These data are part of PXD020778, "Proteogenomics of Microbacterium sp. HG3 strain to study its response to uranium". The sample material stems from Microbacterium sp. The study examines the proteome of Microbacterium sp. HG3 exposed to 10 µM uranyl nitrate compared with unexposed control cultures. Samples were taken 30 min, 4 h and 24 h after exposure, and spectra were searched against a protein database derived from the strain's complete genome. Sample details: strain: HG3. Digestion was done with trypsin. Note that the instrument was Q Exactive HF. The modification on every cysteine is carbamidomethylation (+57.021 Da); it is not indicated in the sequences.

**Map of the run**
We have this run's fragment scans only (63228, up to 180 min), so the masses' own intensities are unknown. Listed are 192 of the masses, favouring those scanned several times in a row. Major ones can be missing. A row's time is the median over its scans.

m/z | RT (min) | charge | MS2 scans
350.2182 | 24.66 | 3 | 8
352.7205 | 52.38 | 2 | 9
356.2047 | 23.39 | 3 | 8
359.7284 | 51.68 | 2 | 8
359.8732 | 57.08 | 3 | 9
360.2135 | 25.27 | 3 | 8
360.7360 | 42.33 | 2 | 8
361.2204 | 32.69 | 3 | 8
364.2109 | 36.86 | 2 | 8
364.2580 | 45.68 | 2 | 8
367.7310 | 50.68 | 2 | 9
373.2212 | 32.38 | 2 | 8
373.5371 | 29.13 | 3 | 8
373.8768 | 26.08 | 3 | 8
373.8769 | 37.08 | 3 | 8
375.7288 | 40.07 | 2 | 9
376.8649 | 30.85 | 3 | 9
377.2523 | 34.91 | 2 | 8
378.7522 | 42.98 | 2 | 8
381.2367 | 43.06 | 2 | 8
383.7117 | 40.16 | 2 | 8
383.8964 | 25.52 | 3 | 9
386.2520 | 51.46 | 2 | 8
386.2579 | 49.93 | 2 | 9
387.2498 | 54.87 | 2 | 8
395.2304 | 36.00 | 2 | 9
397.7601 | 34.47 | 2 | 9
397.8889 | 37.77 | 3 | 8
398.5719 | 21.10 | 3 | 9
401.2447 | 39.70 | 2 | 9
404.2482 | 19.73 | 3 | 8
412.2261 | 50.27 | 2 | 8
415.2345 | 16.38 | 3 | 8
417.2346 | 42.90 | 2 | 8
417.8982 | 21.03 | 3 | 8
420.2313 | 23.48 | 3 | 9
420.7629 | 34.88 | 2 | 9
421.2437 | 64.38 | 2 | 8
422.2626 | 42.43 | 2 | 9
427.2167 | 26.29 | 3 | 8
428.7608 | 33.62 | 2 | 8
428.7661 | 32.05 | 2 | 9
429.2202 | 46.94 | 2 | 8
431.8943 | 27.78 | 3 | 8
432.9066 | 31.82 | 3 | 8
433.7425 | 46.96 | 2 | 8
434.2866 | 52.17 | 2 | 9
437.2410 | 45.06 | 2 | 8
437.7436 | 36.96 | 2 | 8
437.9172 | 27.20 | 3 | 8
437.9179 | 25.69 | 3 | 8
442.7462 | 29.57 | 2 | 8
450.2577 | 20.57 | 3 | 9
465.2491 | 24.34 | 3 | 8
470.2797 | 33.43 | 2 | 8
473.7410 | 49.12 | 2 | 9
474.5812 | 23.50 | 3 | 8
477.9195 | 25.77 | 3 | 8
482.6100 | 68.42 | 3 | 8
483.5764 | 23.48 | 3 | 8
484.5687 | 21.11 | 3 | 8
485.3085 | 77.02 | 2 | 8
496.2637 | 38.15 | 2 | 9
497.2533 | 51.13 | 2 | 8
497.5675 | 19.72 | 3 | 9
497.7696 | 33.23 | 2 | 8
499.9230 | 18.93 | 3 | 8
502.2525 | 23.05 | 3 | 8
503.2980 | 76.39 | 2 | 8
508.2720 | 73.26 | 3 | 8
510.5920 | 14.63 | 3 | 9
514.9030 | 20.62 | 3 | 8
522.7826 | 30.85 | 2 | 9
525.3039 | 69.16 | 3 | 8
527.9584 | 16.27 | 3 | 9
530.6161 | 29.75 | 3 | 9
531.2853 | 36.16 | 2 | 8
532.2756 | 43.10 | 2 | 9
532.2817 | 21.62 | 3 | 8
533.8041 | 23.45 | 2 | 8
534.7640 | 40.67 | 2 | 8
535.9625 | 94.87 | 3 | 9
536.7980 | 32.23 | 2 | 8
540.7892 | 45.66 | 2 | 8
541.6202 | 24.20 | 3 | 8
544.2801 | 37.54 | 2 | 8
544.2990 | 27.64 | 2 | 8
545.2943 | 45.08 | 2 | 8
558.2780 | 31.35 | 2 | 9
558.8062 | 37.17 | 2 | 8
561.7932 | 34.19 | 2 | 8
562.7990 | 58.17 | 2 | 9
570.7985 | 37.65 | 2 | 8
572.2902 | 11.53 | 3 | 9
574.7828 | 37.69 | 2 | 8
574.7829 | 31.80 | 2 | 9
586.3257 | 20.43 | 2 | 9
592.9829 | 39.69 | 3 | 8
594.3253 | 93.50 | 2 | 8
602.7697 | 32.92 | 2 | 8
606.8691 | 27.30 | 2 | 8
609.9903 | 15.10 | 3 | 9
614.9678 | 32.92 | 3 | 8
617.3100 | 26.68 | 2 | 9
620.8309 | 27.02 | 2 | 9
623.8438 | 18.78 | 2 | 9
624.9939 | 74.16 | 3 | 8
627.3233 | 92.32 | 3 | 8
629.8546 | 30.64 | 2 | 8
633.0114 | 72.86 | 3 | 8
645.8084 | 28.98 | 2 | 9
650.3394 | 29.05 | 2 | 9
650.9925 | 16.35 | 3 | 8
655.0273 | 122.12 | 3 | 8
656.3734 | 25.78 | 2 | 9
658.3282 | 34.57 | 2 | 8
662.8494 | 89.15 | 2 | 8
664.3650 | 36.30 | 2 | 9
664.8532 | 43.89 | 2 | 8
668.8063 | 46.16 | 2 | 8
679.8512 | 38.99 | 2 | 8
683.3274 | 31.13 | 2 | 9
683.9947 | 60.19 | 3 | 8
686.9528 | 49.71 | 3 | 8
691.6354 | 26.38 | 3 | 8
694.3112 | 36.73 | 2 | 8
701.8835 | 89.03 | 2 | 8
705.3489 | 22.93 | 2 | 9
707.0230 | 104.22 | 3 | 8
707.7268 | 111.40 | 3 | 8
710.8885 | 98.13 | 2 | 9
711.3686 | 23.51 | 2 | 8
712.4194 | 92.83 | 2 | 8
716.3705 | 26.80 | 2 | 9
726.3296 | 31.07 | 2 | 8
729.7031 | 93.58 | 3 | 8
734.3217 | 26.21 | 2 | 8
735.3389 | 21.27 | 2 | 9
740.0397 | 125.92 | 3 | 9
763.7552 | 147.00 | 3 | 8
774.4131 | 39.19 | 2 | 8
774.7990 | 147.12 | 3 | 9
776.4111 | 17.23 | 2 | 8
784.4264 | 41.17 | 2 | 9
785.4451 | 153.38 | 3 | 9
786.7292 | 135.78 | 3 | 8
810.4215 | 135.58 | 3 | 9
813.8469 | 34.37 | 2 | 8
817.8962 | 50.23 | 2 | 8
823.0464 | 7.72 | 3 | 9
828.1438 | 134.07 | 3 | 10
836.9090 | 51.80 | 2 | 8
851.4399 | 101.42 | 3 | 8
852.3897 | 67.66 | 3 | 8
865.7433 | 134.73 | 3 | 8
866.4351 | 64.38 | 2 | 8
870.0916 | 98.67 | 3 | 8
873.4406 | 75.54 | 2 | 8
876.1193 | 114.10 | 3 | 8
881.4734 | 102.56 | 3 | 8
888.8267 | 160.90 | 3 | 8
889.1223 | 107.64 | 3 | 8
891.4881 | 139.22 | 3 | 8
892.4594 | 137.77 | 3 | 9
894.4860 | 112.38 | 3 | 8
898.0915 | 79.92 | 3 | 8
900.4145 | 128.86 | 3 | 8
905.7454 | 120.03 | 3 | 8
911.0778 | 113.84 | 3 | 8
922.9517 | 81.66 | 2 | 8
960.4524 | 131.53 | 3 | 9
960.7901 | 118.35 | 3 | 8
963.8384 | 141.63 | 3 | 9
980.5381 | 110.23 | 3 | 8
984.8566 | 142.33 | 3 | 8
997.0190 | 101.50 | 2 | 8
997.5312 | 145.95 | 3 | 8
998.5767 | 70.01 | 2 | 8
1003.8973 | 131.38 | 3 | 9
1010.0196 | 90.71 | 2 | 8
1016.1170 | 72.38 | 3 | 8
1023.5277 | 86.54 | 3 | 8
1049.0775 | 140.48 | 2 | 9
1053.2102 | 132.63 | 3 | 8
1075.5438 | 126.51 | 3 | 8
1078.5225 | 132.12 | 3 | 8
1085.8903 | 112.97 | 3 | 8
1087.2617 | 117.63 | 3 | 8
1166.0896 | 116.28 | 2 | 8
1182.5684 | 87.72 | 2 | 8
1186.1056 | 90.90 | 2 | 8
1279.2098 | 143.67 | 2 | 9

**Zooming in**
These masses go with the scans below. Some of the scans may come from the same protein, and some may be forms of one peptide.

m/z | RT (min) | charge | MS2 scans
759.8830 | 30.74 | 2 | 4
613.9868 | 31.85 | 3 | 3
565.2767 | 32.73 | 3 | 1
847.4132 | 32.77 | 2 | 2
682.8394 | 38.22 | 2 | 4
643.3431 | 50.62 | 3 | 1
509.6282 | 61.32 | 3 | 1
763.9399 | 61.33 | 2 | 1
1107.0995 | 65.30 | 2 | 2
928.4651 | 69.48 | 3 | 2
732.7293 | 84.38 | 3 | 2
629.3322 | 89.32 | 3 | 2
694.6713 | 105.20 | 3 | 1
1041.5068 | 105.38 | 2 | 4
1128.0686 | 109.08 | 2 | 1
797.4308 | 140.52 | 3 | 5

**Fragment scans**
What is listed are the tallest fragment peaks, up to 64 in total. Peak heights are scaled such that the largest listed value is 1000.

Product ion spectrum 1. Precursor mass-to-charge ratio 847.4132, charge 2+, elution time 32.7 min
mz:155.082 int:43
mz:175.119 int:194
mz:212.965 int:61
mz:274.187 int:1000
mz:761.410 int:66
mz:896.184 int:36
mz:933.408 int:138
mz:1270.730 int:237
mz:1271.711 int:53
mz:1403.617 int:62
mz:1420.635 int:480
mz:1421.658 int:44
Annotation: 274.187 -> y2, 1420.635 -> b14, 175.119 -> y1, 933.408 -> b9, 761.410 -> y7, 1403.617 -> b14-NH3
Top hit: RAFEEGGADLSATDVR (prob. 0.60) or none of these (prob. 0.40)

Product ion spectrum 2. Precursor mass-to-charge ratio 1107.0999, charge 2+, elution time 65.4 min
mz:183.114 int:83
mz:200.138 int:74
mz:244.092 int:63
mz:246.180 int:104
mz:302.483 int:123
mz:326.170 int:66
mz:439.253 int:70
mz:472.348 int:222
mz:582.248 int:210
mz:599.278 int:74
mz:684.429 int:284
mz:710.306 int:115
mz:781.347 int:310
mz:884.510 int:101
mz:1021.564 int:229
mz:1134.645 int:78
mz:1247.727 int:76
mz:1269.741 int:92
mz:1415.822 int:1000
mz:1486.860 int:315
Annotation: 1415.822 -> y13, 1486.860 -> y14, 781.347 -> b7-NH3, 684.429 -> y6, 1021.564 -> y9, 472.348 -> y4, 582.248 -> b5-NH3, 710.306 -> b6-NH3, 246.180 -> y2, 884.510 -> y8, 1134.645 -> y10, 1247.727 -> y11, 599.278 -> b5, 200.138 -> a2, 439.253 -> int. PDLL, 326.170 -> int. PDL, 244.092 -> int. EN
Top hit: QVENQQAPALLHAEPDLLVK (prob. 0.99)
Source protein: Ribonuclease E (MLI01_09690, A0A4Y4B779, Microbacterium maritypicum)

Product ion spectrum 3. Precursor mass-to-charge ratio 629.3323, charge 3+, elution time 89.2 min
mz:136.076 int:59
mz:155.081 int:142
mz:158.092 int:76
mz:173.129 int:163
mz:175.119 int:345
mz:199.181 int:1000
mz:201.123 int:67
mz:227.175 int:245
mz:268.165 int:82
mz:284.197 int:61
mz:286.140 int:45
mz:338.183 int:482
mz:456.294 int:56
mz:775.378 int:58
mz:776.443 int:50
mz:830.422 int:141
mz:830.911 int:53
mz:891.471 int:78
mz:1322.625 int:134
Annotation: 199.181 -> a2, 338.183 -> y2, 175.119 -> y1, 227.175 -> b2, 173.129 -> int. TV-CO, 830.422 -> y14++, 158.092 -> y1-NH3, 201.123 -> int. TV, 284.197 -> b3, 136.076 -> immonium Y, 286.140 -> int. GVE
Top hit: LLGVEAFRDFATVEYR (prob. 0.90)

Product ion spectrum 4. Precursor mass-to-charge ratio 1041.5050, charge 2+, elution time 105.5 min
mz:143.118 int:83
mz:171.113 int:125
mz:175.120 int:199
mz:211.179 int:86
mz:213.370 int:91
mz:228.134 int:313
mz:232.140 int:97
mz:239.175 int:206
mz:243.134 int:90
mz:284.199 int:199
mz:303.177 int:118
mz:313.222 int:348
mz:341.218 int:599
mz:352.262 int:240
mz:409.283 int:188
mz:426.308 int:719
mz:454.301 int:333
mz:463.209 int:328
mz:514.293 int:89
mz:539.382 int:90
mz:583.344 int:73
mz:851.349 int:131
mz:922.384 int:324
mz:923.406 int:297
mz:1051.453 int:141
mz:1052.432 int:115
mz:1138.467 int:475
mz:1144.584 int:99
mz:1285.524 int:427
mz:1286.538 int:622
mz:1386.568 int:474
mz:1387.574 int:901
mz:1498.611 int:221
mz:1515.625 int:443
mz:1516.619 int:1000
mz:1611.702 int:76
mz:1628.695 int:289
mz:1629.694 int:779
Annotation: 426.308 -> a5, 1286.538 -> y11 M+1, 341.218 -> b4, 1138.467 -> y10, 1386.568 -> y12, 1515.625 -> y13, 1285.524 -> y11, 313.222 -> a4, 454.301 -> b5, 463.209 -> y4, 922.384 -> y8, 228.134 -> int. GLG, 1628.695 -> y14, 1498.611 -> y13-NH3, 284.199 -> b3, 175.120 -> y1, 851.349 -> y7, 171.113 -> b2, 303.177 -> y3, 232.140 -> y2, 243.134 -> int. LE, 143.118 -> a2, 1611.702 -> y14-NH3
Top hit: LGLGLLETFSEACEVCAGR (prob. 0.99)
Source protein: Ribonuclease E (MLI01_09690, A0A4Y4B779, Microbacterium maritypicum)

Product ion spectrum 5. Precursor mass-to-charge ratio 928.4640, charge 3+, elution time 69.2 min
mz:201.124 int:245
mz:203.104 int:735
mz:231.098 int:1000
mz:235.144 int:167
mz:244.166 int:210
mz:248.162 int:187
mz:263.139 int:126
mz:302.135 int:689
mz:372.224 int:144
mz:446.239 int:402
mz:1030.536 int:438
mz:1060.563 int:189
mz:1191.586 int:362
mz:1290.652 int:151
Annotation: 231.098 -> b2, 203.104 -> a2, 302.135 -> b3, 1191.586 -> y12, 201.124 -> int. TV, 248.162 -> y2, 1290.652 -> y13
Top hit: TEAMTVVDVNTGKFVGSGGNLEETVTK (prob. 0.60) or none of these (prob. 0.40)
Source protein: Ribonuclease E (MLI01_09690, A0A4Y4B779, Microbacterium maritypicum), if the peptide is right

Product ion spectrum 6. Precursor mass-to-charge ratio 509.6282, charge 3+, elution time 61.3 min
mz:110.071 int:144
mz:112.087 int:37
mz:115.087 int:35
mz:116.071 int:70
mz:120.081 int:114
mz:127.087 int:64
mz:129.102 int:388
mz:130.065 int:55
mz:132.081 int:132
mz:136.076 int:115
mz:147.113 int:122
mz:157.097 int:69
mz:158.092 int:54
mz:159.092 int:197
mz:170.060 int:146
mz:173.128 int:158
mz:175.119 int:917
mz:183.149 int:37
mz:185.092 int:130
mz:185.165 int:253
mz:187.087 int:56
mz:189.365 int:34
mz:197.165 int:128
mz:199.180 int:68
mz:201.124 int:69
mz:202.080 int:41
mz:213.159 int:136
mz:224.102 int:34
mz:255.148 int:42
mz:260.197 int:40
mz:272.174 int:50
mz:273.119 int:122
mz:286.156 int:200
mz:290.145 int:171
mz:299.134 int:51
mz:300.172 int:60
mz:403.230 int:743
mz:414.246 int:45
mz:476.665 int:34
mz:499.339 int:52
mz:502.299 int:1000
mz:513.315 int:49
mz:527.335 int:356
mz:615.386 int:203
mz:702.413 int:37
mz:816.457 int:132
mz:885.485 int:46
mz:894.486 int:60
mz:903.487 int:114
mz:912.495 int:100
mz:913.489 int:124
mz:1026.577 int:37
Annotation: 502.299 -> y4, 175.119 -> y1, 403.230 -> y3, 527.335 -> b4, 185.165 -> int. LV-CO, 615.386 -> y5, 286.156 -> int. VW, 159.092 -> immonium W, 290.145 -> y2, 173.128 -> int. SL-CO, 213.159 -> int. LV, 816.457 -> y8, 185.092 -> int. PS, 273.119 -> y2-NH3, 903.487 -> y9, 912.495 -> b9, 201.124 -> int. SL, 157.097 -> int. PS-CO, 894.486 -> b9-H2O, 300.172 -> int. WL, 158.092 -> y1-NH3, 499.339 -> a4, 299.134 -> int. PSGG, 272.174 -> int. WL-CO, 885.485 -> y9-H2O, 414.246 -> b3, 202.080 -> int. SGG, 702.413 -> y6, 112.087 -> immonium R-NH3
Top hit: KVWLPSGGSLVIDR (prob. 0.99)
Source protein: Ribonuclease E (MLI01_09690, A0A4Y4B779, Microbacterium maritypicum)

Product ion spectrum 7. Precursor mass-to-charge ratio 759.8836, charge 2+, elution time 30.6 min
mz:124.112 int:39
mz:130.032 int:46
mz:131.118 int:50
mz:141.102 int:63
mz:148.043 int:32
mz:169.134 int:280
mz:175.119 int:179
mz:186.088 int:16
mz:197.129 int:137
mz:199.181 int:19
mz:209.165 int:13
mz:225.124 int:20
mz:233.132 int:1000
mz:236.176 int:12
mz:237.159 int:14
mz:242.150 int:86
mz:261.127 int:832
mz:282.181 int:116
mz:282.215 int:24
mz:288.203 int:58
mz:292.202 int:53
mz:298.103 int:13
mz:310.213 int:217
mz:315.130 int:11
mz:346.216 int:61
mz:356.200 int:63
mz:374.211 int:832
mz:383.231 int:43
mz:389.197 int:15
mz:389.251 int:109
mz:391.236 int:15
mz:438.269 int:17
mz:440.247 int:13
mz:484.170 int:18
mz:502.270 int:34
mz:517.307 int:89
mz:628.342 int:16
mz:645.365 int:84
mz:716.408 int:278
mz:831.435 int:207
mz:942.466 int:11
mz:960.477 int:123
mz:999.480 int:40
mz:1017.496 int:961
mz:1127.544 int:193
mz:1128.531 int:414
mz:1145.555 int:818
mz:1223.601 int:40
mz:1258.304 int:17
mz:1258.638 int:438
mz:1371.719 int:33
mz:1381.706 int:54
Annotation: 233.132 -> a2, 1017.496 -> y9, 261.127 -> b2, 374.211 -> b3, 1145.555 -> y10, 1258.638 -> y11, 1128.531 -> y10-NH3, 716.408 -> y6, 310.213 -> b3-CH4SO, 831.435 -> y7, 1127.544 -> y10-H2O, 175.119 -> y1, 197.129 -> b2-CH4SO, 960.477 -> y8, 389.251 -> y3, 517.307 -> y4, 242.150 -> int. IQ, 645.365 -> y5, 356.200 -> b3-H2O, 346.216 -> a3, 288.203 -> y2, 999.480 -> y9-H2O, 502.270 -> b4, 1371.719 -> y12, 438.269 -> b4-CH4SO, 186.088 -> int. QG, 628.342 -> y5-NH3, 942.466 -> y8-H2O, 315.130 -> int. QGE
Top hit: M(ox)LIQGEDAQQTIR (prob. 0.99)
Source protein: Ribonuclease E (MLI01_09690, A0A4Y4B779, Microbacterium maritypicum)

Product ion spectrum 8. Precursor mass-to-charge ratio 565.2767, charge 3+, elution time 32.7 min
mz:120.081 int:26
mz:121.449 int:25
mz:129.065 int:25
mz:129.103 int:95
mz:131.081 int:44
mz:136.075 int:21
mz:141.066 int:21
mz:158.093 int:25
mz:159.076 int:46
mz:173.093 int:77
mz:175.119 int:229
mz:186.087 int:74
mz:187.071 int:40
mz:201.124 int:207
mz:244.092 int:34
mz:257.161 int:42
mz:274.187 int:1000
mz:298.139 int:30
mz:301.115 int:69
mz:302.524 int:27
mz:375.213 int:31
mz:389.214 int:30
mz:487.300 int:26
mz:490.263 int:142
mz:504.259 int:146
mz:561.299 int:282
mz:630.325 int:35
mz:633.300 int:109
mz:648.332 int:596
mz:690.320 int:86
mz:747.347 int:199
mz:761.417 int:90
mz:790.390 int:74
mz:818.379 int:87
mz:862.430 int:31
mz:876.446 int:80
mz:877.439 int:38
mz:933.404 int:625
Annotation: 274.187 -> y2, 933.404 -> b9, 648.332 -> y6, 561.299 -> y5, 175.119 -> y1, 201.124 -> int. LS, 747.347 -> b7, 504.259 -> b4, 490.263 -> y4, 633.300 -> b5, 761.417 -> y7, 818.379 -> b8, 690.320 -> b6, 876.446 -> y8, 173.093 -> int. AT, 790.390 -> a8, 186.087 -> int. GGA, 301.115 -> int. GGAD, 159.076 -> int. SA, 131.081 -> int. SA-CO, 257.161 -> y2-NH3, 187.071 -> int. EG, 630.325 -> y6-H2O, 244.092 -> int. EGG, 375.213 -> b3, 389.214 -> y3, 120.081 -> immonium F, 158.093 -> y1-NH3, 129.065 -> int. GA, 141.066 -> int. SA-H2O
Top hit: RAFEEGGADLSATDVR (prob. 0.99)

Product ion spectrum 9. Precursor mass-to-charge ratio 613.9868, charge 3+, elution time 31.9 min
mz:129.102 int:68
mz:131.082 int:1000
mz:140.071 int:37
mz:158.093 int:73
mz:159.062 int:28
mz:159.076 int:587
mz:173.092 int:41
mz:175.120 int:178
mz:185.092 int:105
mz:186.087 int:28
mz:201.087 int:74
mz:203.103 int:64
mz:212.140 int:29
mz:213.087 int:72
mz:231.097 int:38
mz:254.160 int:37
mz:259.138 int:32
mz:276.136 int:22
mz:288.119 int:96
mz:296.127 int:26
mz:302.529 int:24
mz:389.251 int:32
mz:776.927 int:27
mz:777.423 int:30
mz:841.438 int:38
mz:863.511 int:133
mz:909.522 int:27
Annotation: 131.082 -> a2, 159.076 -> b2, 175.120 -> y1, 863.511 -> y7, 185.092 -> int. TT-H2O, 288.119 -> b3, 201.087 -> int. AE, 158.093 -> y1-NH3, 213.087 -> int. ET-H2O, 203.103 -> int. TT, 173.092 -> int. AE-CO, 841.438 -> y14++, 231.097 -> int. ET, 254.160 -> int. RP, 389.251 -> y3, 259.138 -> y2-NH3, 777.423 -> y13++ M+1, 776.927 -> y13++
Top hit: SAETTTTERPTYILTR (prob. 0.90)

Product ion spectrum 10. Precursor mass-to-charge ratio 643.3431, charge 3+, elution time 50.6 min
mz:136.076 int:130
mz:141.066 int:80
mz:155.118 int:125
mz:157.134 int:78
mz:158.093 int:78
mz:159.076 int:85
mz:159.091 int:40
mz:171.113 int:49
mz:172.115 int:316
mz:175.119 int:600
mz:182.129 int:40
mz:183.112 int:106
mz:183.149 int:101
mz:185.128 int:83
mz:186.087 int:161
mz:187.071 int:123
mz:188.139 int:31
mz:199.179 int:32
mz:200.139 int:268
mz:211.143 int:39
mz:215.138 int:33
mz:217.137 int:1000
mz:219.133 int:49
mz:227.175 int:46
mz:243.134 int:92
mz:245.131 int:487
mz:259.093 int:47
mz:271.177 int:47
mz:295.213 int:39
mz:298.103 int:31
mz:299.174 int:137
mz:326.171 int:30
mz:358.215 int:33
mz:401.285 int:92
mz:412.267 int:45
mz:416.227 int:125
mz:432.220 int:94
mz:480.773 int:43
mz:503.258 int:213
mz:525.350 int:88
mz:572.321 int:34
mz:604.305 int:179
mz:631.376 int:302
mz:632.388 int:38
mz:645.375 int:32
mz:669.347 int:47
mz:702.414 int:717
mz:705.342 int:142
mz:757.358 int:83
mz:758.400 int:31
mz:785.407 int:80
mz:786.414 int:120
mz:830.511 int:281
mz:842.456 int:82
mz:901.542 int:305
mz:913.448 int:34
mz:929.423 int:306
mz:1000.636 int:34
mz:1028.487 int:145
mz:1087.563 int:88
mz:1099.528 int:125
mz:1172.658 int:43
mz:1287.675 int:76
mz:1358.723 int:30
Annotation: 217.137 -> a2, 175.119 -> y1, 245.131 -> b2, 416.227 -> y4, 785.407 -> y16++, 158.093 -> y1-NH3, 572.321 -> y5, 913.448 -> y9-NH3, 358.215 -> b3
Top hit: MLLGQVNAAVGATERPGSR at M+1 (prob. 0.70) or none of these (prob. 0.30)

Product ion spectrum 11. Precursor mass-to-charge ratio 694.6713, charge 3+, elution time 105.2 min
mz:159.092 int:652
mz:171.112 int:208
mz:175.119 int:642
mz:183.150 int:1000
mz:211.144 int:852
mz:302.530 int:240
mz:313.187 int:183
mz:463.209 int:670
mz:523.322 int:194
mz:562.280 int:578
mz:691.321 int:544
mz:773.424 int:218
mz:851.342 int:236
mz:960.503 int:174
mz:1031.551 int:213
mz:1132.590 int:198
The same neutral mass as scan 4, in a different charge state and at about the same time. Recurring here: that scan's b2, y1, y4 and y7.
Annotation: 463.209 -> y4, 175.119 -> y1, 562.280 -> y5, 691.321 -> y6, 851.342 -> y7, 171.112 -> b2
Top hit: LGLGLLETFSEACEVCAGR (prob. 0.90)
Source protein: Ribonuclease E (MLI01_09690, A0A4Y4B779, Microbacterium maritypicum)

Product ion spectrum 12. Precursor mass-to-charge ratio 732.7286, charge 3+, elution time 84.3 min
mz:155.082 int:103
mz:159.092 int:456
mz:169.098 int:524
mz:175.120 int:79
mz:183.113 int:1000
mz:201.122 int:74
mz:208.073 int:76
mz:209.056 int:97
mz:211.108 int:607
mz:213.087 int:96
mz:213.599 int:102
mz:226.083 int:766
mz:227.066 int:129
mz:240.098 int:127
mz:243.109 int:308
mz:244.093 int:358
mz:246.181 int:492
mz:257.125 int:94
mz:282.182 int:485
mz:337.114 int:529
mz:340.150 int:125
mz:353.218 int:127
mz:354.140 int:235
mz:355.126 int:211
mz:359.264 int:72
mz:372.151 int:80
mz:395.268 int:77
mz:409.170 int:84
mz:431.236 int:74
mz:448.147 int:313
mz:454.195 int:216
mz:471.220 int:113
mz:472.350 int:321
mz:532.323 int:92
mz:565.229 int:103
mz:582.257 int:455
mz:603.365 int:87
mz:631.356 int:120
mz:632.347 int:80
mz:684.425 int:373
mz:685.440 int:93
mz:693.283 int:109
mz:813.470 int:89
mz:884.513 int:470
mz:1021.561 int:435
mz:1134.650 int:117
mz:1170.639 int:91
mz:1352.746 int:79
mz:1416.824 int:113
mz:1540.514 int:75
Relative to scan 2, this peptide measures about 17.02 Da lighter. Recurring here: that scan's y2, y4, y6, y8, y9 and y10. Shifted by that mass: that scan's b5 to 582.257.
Annotation: 183.113 -> a2, 226.083 -> int. EN-H2O, 211.108 -> b2, 169.098 -> int. AP, 246.181 -> y2, 282.182 -> int. PAL, 884.513 -> y8, 582.257 -> b5, 1021.561 -> y9, 684.425 -> y6, 244.093 -> int. EN, 472.350 -> y4, 243.109 -> int. NQ, 354.140 -> int. ENQ-H2O, 454.195 -> b4, 353.218 -> int. APAL, 340.150 -> b3, 1134.650 -> y10, 471.220 -> int. VENQ, 693.283 -> b6-NH3, 565.229 -> b5-NH3, 213.087 -> int. PD, 257.125 -> int. QQ, 532.323 -> int. PALLH, 813.470 -> y7, 372.151 -> int. ENQ, 395.268 -> int. PALL, 359.264 -> y3
Top hit: (pyro)-QVENQQAPALLHAEPDLLVK (prob. 0.99)
Source protein: Ribonuclease E (MLI01_09690, A0A4Y4B779, Microbacterium maritypicum)

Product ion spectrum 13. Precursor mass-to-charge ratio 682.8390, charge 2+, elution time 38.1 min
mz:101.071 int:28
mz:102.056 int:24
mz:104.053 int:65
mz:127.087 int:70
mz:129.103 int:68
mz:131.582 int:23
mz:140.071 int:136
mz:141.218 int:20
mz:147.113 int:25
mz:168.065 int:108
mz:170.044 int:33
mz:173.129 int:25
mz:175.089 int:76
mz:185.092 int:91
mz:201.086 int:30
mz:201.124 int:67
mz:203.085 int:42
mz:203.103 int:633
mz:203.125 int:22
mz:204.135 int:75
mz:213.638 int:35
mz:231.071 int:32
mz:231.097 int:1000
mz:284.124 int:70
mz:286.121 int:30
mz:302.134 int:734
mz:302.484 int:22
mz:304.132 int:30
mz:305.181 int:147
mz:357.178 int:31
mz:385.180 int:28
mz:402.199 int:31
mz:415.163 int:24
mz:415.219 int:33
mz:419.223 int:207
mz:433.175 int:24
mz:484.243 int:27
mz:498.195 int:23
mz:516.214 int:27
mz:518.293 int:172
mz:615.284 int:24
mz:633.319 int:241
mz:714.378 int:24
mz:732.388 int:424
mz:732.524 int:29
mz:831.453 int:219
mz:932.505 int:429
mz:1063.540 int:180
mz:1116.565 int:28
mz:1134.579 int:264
Annotation: 231.097 -> b2, 302.134 -> b3, 203.103 -> a2, 932.505 -> y9, 732.388 -> y7, 1134.579 -> y11, 633.319 -> y6, 831.453 -> y8, 419.223 -> y4, 1063.540 -> y10, 518.293 -> y5, 305.181 -> y3, 175.089 -> int. AM-CO, 204.135 -> y2, 284.124 -> b3-H2O, 129.103 -> y1-H2O, 201.124 -> int. TV, 104.053 -> immonium M, 203.085 -> int. AM, 415.219 -> int. TVVD, 402.199 -> y4-NH3, 304.132 -> int. AMT, 201.086 -> int. EA, 286.121 -> int. AMT-H2O, 1116.565 -> y11-H2O, 516.214 -> b5-H2O, 173.129 -> int. TV-CO, 147.113 -> y1, 415.163 -> b4-H2O, 714.378 -> y7-H2O, 615.284 -> b6-H2O, 433.175 -> b4, 102.056 -> immonium E
Top hit: TEAMTVVDVNTGK (prob. 0.99)
Source protein: Ribonuclease E (MLI01_09690, A0A4Y4B779, Microbacterium maritypicum)

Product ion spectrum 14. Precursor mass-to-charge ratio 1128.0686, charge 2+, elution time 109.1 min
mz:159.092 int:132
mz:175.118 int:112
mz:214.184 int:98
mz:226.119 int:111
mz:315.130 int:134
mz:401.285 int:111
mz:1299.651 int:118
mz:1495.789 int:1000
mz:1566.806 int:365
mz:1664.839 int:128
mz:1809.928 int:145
Annotation: 1566.806 -> y14, 315.130 -> b4-H2O, 159.092 -> immonium W, 1299.651 -> y11, 175.118 -> y1, 401.285 -> y3
Top hit: SSASIGWAPVSVVGYDYDLLR (prob. 0.90)

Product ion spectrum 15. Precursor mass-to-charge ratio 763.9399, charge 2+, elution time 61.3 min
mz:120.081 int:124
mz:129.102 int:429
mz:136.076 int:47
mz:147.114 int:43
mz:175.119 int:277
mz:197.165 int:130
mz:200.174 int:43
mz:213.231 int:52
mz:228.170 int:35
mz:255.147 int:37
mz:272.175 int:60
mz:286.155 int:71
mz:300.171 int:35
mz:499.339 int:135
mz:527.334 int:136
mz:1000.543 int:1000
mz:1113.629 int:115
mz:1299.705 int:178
Annotation: 1000.543 -> y10, 175.119 -> y1, 1299.705 -> y12, 527.334 -> b4, 499.339 -> a4, 1113.629 -> y11, 286.155 -> int. VW, 272.175 -> int. WL-CO, 200.174 -> a2, 228.170 -> b2, 300.171 -> int. WL
Top hit: KVWLPSGGSLVIDR (prob. 0.90)
Source protein: Ribonuclease E (MLI01_09690, A0A4Y4B779, Microbacterium maritypicum)

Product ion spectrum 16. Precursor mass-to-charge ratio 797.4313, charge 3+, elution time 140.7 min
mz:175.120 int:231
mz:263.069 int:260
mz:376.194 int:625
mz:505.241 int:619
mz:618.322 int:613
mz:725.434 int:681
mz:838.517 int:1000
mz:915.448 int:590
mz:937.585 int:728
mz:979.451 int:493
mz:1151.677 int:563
Annotation: 838.517 -> b8, 937.585 -> b9, 725.434 -> b7, 376.194 -> y3, 505.241 -> y4, 618.322 -> y5, 1151.677 -> b11, 979.451 -> y8, 263.069 -> int. DM(ox), 175.120 -> y1
Top hit: LRDIGGIIVVDFIDM(ox)VLESNR (prob. 0.90)
Source protein: Ribonuclease E (MLI01_09690, A0A4Y4B779, Microbacterium maritypicum)

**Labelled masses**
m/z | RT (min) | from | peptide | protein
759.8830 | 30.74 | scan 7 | M(ox)LIQGEDAQQTIR | Ribonuclease E (A0A4Y4B779)
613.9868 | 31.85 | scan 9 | SAETTTTERPTYILTR | -
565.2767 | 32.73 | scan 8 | RAFEEGGADLSATDVR | -
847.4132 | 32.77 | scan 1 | RAFEEGGADLSATDVR (uncertain) | -
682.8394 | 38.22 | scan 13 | TEAMTVVDVNTGK | Ribonuclease E (A0A4Y4B779)
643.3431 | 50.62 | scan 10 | MLLGQVNAAVGATERPGSR at M+1 (uncertain) | -
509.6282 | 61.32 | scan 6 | KVWLPSGGSLVIDR | Ribonuclease E (A0A4Y4B779)
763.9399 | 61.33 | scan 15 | KVWLPSGGSLVIDR | Ribonuclease E (A0A4Y4B779)
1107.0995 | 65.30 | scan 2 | QVENQQAPALLHAEPDLLVK | Ribonuclease E (A0A4Y4B779)
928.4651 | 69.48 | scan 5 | TEAMTVVDVNTGKFVGSGGNLEETVTK (uncertain) | Ribonuclease E (A0A4Y4B779), if the peptide is right
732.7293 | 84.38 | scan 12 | (pyro)-QVENQQAPALLHAEPDLLVK | Ribonuclease E (A0A4Y4B779)
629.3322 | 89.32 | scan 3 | LLGVEAFRDFATVEYR | -
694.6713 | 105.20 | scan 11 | LGLGLLETFSEACEVCAGR | Ribonuclease E (A0A4Y4B779)
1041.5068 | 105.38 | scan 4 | LGLGLLETFSEACEVCAGR | Ribonuclease E (A0A4Y4B779)
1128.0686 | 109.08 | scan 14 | SSASIGWAPVSVVGYDYDLLR | -
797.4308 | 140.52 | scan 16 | LRDIGGIIVVDFIDM(ox)VLESNR | Ribonuclease E (A0A4Y4B779)

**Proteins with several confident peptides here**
- Scans 2, 4, 6, 7, 11, 12, 13, 15 and 16: 6 peptides of Ribonuclease E (MLI01_09690, A0A4Y4B779, Microbacterium maritypicum). These scans cover residues 485-504, 517-529, 569-595, 624-644 and 680-698 of its 871 residues. Scan 5 may belong here too.